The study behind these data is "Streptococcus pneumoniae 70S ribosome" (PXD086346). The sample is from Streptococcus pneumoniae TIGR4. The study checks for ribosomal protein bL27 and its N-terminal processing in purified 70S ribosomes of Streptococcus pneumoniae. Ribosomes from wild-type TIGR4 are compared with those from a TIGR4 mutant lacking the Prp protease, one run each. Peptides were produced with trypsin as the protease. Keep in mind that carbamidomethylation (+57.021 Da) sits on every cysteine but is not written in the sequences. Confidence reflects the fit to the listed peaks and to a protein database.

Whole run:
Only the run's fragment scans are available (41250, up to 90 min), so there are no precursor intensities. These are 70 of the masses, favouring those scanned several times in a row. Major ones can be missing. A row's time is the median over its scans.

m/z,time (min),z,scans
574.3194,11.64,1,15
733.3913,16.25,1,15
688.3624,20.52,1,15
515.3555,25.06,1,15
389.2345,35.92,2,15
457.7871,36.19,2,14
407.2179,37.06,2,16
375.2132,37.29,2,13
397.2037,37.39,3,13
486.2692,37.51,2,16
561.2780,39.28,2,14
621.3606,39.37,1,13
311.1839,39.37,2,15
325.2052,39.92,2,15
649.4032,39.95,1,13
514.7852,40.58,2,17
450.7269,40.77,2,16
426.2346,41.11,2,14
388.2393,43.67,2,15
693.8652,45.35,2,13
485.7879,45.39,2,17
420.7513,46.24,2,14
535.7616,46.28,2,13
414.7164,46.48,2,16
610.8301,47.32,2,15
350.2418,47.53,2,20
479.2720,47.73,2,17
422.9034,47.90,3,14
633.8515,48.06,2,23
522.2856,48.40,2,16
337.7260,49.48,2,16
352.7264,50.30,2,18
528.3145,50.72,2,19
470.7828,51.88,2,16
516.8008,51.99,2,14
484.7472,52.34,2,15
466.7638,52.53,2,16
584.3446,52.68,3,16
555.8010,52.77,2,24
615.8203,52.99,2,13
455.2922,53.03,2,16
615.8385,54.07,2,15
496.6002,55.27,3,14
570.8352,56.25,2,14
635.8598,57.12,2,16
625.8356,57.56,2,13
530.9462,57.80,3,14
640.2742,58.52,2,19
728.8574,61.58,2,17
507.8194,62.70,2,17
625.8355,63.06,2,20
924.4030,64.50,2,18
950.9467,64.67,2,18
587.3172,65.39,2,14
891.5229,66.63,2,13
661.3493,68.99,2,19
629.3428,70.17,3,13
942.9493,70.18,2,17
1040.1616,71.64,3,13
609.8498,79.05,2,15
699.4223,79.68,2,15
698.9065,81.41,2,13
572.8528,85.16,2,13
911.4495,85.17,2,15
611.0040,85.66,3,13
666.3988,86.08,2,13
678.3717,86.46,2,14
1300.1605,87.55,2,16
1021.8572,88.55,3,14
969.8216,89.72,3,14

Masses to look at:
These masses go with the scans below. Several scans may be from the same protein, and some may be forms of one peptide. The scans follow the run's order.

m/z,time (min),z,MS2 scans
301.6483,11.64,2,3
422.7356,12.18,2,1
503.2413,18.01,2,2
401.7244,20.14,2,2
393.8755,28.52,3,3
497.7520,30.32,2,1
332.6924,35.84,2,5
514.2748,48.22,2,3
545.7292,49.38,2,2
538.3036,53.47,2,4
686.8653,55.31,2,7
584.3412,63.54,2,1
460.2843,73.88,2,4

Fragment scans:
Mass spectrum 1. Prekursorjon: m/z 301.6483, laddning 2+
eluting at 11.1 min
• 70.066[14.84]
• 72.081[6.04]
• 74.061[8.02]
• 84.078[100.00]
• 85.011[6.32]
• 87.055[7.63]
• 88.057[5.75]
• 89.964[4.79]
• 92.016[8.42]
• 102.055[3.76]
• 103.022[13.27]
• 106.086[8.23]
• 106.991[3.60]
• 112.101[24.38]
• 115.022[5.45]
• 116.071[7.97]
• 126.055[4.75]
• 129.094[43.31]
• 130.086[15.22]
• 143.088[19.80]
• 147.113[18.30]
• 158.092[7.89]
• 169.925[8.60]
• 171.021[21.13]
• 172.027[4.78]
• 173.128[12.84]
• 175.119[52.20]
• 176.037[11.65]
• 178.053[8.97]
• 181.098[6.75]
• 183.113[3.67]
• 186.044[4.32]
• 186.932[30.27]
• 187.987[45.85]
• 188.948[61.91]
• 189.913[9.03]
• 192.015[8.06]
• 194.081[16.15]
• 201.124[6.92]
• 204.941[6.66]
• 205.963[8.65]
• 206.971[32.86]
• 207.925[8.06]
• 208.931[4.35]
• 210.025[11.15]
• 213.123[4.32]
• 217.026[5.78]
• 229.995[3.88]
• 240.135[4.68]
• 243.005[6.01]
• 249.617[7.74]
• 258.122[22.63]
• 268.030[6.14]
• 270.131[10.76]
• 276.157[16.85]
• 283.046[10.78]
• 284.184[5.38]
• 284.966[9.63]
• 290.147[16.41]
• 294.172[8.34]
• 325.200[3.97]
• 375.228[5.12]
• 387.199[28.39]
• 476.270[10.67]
Fragment matches: no ion series assigned
Likeliest peptide: no reliable match

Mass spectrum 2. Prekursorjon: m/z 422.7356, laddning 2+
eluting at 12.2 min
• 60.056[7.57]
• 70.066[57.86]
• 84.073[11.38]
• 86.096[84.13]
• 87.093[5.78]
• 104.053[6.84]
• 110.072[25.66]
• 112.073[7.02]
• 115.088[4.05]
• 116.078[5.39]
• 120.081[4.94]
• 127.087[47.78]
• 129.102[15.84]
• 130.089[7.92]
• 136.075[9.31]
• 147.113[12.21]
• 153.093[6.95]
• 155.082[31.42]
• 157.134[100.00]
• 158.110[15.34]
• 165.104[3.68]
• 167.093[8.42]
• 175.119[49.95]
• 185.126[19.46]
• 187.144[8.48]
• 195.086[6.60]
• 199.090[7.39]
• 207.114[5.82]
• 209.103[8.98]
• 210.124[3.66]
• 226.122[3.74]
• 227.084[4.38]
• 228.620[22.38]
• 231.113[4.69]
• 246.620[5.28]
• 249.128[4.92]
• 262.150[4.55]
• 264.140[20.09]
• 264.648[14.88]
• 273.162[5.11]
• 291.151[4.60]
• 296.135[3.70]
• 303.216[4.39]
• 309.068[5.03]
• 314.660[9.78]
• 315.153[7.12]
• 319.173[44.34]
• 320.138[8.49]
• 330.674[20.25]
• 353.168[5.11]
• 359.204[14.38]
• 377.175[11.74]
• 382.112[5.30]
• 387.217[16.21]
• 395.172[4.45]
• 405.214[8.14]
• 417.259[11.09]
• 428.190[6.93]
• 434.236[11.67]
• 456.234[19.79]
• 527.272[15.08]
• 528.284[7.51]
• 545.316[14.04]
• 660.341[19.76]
Fragment matches:
175.119 → y1
303.216 → y2
417.259 → y3
545.316 → y4
273.162 → y4++
660.341 → y5
330.674 → y5++
387.217 → y6++
185.126 → b2
528.284 → y4-NH3
264.648 → y4-NH3++
157.134 → a2
86.096 → L/I immonium
Likeliest peptide: ALDQNKR
Probability: 0.99
Other candidates: none
Protein: DNA-entry nuclease (endA, P0A3S3)

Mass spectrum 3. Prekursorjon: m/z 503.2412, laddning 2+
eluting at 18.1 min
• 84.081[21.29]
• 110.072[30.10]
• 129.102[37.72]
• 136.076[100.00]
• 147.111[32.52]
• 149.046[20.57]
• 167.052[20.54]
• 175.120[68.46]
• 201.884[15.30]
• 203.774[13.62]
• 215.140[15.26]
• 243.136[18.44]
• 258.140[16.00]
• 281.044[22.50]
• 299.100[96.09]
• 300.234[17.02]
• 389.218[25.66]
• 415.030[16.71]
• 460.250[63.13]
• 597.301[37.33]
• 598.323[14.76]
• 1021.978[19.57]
Fragment matches:
175.120 → y1
389.218 → y3
460.250 → y4
597.301 → y5
110.072 → H immonium
136.076 → Y immonium
Likeliest peptide: GSYTHAVDR
Probability: 0.98
Other candidates: none
Protein: DNA-entry nuclease (endA, P0A3S3)

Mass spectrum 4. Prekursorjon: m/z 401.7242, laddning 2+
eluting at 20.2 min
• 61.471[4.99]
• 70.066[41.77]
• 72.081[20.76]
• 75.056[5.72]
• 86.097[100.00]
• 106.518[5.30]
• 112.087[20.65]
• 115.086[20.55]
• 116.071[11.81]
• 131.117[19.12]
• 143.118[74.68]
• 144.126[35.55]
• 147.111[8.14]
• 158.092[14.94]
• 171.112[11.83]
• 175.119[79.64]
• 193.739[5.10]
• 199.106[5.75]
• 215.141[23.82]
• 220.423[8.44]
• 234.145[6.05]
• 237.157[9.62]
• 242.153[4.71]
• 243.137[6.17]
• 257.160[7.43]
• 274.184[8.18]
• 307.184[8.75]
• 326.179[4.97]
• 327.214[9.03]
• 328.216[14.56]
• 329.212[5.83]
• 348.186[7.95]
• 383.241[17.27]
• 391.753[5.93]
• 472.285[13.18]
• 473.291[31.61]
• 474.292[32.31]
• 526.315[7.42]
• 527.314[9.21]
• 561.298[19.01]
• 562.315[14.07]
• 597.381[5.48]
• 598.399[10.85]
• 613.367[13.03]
Fragment matches: no ion series assigned
Likeliest peptide: unknown

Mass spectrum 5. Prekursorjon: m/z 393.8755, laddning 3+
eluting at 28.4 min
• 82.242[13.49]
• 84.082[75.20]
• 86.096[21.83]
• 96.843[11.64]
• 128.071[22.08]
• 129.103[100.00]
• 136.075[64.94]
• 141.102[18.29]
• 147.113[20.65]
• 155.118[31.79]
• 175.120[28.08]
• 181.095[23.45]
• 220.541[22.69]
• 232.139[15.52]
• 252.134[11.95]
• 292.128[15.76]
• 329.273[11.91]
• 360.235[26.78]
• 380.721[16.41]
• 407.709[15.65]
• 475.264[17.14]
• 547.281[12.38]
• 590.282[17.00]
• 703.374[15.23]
Fragment matches:
175.120 → y1
232.139 → y2
360.235 → y3
475.264 → y4
590.282 → y5
703.374 → y6
407.709 → y7-NH3++
84.082 → K-NH3 immonium
86.096 → L/I immonium
136.075 → Y immonium
Likeliest peptide: GKYQLDDKGR
Probability: 0.98
Other candidates: none
Protein: 30S ribosomal protein S10 (SP_0203, A0A0H2UNA6)

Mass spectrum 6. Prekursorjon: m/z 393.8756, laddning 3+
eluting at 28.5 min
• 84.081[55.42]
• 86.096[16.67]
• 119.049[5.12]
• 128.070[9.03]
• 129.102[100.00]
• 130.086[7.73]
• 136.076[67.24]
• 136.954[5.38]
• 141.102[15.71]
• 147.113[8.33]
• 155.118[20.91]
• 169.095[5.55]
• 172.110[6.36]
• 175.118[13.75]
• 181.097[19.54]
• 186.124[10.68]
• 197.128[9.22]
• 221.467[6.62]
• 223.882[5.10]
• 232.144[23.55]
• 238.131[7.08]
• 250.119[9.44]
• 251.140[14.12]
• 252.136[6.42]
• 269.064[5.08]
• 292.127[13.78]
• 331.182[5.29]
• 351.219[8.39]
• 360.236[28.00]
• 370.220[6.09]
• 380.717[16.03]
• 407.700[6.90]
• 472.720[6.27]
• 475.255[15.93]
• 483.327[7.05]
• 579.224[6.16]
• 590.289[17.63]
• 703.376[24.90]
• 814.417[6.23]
Same precursor as scan 5 and at about the same time. Shared peaks include scan 5's y1, y2, y3, y4, y5 and y6.
Fragment matches:
175.118 → y1
232.144 → y2
360.236 → y3
475.255 → y4
238.131 → y4++
590.289 → y5
703.376 → y6
186.124 → b2
172.110 → y3-NH3++
814.417 → y7-NH3
407.700 → y7-NH3++
169.095 → b2-NH3
331.182 → b3-H2O
292.127 → internal YQ
84.081 → K-NH3 immonium
86.096 → L/I immonium
136.076 → Y immonium
Likeliest peptide: GKYQLDDKGR
Probability: 0.99
Other candidates: none
Protein: 30S ribosomal protein S10 (SP_0203, A0A0H2UNA6)

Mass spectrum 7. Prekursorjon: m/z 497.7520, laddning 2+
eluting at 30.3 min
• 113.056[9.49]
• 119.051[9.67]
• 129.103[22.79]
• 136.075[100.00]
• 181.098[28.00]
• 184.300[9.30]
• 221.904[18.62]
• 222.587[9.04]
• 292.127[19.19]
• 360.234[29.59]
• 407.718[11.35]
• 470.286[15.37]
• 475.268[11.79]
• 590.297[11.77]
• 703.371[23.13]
Against scan 5, the neutral mass is about 185.12 Da lighter. Recurring here: scan 5's y3, y4 and y6.
Fragment matches:
360.234 → y3
475.268 → y4
590.297 → y5
703.371 → y6
292.127 → b2
136.075 → Y immonium
Likeliest peptide: YQLDDKGR
Probability: 0.99
Other candidates: none
Protein: 30S ribosomal protein S10 (SP_0203, A0A0H2UNA6)

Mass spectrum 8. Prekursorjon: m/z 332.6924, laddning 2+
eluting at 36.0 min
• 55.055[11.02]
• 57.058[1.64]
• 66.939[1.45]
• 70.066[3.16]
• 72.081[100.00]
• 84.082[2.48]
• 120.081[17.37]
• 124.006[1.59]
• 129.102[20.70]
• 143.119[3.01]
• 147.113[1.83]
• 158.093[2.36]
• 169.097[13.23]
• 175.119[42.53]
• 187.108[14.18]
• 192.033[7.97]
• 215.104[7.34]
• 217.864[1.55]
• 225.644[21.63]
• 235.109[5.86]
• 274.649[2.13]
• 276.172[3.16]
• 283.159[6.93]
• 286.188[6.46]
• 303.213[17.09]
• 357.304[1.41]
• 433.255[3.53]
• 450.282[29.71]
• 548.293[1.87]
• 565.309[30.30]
Fragment matches: no ion series assigned
Likeliest peptide: no peptide assigned

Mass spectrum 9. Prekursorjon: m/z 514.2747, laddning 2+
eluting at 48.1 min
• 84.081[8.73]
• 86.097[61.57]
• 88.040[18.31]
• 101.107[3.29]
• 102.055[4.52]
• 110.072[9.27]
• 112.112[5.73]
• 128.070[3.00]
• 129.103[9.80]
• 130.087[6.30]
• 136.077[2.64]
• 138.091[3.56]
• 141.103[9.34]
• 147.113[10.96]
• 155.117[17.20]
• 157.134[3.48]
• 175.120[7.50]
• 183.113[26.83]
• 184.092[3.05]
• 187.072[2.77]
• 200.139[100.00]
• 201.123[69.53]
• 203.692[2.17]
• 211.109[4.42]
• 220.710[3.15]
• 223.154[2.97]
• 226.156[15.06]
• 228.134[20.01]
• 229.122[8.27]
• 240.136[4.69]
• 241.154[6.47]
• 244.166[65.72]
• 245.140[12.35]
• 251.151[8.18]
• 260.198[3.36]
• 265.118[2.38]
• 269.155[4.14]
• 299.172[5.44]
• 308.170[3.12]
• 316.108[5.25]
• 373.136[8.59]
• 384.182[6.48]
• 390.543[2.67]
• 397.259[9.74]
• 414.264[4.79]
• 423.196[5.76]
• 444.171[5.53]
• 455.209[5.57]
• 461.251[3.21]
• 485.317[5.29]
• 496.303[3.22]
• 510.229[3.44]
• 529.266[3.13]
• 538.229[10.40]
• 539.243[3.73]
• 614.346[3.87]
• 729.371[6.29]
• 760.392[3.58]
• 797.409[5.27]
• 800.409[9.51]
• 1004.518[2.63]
Fragment matches:
147.113 → y1
244.166 → y2
414.264 → y4
485.317 → y5
614.346 → y6
729.371 → y7
800.409 → y8
228.134 → b2
299.172 → b3
129.103 → y1-H2O
130.087 → y1-NH3
226.156 → y2-H2O
211.109 → b2-NH3
200.139 → a2
187.072 → internal AD
373.136 → internal DEAG
84.081 → K-NH3 immonium
86.097 → L/I immonium
88.040 → D immonium
101.107 → K immonium
102.055 → E immonium
Likeliest peptide: NLADEAGLPK
Probability: 0.65
Other candidates: NLADEAGIPK (0.35)
Protein: Autolysin (lytA, P06653)

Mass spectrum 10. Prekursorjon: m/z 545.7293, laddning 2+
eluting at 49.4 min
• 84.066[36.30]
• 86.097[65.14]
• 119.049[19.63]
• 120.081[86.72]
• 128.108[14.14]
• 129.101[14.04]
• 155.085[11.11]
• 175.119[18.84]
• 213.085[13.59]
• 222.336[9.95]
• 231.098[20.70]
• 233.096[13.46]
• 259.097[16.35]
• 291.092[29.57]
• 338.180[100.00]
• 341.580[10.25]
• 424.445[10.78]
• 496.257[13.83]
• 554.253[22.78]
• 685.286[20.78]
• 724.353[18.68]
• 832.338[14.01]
Fragment matches:
175.119 → y1
338.180 → y2
554.253 → y4
685.286 → y5
259.097 → b2
231.098 → a2
233.096 → internal MT
120.081 → F immonium
Likeliest peptide: EEFMTDYR
Probability: 0.99
Other candidates: none
Protein: Autolysin (lytA, P06653)

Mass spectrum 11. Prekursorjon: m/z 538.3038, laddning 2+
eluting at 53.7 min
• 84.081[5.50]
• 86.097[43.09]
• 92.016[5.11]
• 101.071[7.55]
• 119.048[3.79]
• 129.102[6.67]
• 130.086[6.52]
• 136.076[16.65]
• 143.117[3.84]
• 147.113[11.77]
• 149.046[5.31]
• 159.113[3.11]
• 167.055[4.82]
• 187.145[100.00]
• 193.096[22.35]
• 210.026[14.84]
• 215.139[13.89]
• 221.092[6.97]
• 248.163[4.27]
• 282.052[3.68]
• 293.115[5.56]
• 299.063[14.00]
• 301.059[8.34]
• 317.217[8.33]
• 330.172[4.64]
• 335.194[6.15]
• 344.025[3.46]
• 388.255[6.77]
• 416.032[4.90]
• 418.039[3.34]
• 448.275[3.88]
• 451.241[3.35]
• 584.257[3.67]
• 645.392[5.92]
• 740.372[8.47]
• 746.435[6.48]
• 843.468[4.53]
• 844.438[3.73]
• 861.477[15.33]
Fragment matches:
147.113 → y1
317.217 → y3
388.255 → y4
645.392 → y7
746.435 → y8
861.477 → y9
215.139 → b2
330.172 → b3
129.102 → y1-H2O
130.086 → y1-NH3
843.468 → y9-H2O
844.438 → y9-NH3
187.145 → a2
84.081 → K-NH3 immonium
86.097 → L/I immonium
Likeliest peptide: TLDTGSLAGIK
Probability: 0.99
Other candidates: none
Protein: Autolysin (lytA, P06653)

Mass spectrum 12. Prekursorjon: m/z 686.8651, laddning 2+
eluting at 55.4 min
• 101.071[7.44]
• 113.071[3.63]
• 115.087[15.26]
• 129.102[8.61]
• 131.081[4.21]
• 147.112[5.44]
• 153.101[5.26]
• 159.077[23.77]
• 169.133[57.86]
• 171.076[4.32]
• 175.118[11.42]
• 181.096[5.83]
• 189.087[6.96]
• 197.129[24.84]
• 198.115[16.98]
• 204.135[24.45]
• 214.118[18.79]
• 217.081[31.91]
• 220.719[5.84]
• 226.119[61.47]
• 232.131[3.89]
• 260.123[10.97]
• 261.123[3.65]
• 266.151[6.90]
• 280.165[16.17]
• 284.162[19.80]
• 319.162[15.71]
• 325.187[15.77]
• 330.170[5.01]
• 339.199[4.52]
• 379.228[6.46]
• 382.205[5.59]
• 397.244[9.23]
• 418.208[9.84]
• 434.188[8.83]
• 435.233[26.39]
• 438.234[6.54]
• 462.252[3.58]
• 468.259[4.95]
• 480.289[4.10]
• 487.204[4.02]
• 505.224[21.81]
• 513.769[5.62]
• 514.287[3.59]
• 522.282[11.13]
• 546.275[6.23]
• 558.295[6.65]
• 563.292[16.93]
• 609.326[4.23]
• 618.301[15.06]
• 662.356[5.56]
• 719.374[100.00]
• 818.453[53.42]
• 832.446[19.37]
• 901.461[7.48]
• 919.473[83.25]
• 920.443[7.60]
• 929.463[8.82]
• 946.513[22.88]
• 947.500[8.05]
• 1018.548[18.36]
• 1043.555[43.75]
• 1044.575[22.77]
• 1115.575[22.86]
Fragment matches:
175.118 → y1
435.233 → y3
563.292 → y4
662.356 → y5
719.374 → y6
818.453 → y7
946.513 → y8
1043.555 → y9
522.282 → y9++
217.081 → b2
418.208 → y3-NH3
513.769 → y9-NH3++
189.087 → a2
325.187 → internal PQV
339.199 → internal LPQ
382.205 → internal PQVG
101.071 → Q immonium
Likeliest peptide: TDLPQVGVQPYR
Probability: 0.99
Other candidates: none
Protein: Autolysin (lytA, P06653)
Looks chimeric with: TGTPVSLTLADDGK (2+), giving y1 147.112, y2 204.135, b3 260.123, y3 319.162, y4 434.188, y5 505.224, y6 618.301, y9 919.473

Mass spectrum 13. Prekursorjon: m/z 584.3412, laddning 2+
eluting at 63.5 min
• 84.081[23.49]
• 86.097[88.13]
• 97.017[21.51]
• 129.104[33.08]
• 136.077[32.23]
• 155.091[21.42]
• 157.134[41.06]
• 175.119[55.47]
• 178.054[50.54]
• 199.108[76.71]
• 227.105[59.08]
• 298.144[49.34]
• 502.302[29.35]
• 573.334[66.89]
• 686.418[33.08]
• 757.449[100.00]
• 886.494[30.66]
Fragment matches:
175.119 → y1
502.302 → y4
573.334 → y5
686.418 → y6
757.449 → y7
886.494 → y8
157.134 → a2
86.097 → L/I immonium
Likeliest peptide: IAPEALAVIDR
Probability: 0.99
Other candidates: none
Protein: tetrahydrofolate synthase (folC, A0A0H2UNA3)

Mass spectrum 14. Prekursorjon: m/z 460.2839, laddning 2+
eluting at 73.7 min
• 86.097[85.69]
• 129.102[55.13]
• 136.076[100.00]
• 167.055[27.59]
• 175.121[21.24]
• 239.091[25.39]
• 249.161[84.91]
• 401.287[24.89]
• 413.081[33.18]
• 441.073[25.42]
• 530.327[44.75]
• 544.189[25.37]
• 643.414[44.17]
Fragment matches:
175.121 → y1
401.287 → y3
530.327 → y4
643.414 → y5
249.161 → a2
86.097 → L/I immonium
136.076 → Y immonium
Likeliest peptide: LYIELLR
Probability: 0.95
Other candidates: none
Protein: Autolysin (lytA, P06653)

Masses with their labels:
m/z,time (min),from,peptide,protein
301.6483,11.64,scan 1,no label,-
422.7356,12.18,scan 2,ALDQNKR,endA
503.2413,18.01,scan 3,GSYTHAVDR,endA
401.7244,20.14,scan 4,no label,-
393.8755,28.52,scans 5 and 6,GKYQLDDKGR,30S ribosomal protein S10 (A0A0H2UNA6)
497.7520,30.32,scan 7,YQLDDKGR,30S ribosomal protein S10 (A0A0H2UNA6)
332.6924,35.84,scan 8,no label,-
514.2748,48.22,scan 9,NLADEAGLPK (I or L uncertain),lytA
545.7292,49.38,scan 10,EEFMTDYR,lytA
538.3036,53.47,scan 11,TLDTGSLAGIK,lytA
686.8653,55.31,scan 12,TDLPQVGVQPYR,lytA
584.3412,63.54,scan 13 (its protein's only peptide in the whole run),IAPEALAVIDR,folC (rests on one peptide)
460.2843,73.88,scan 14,LYIELLR,lytA

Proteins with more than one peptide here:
- Scans 2 and 3: 2 peptides of DNA-entry nuclease (endA, P0A3S3). These scans cover residues 150-158 and 211-217 of its 274 residues.
- Scans 5, 6 and 7: 2 peptides of 30S ribosomal protein S10 (SP_0203, A0A0H2UNA6). These scans cover residues 2-11 of its 46 residues.
- Scans 9, 10, 11, 12 and 14: 5 peptides of Autolysin (lytA, P06653). These scans cover residues 10-21 and 96-131 of its 318 residues.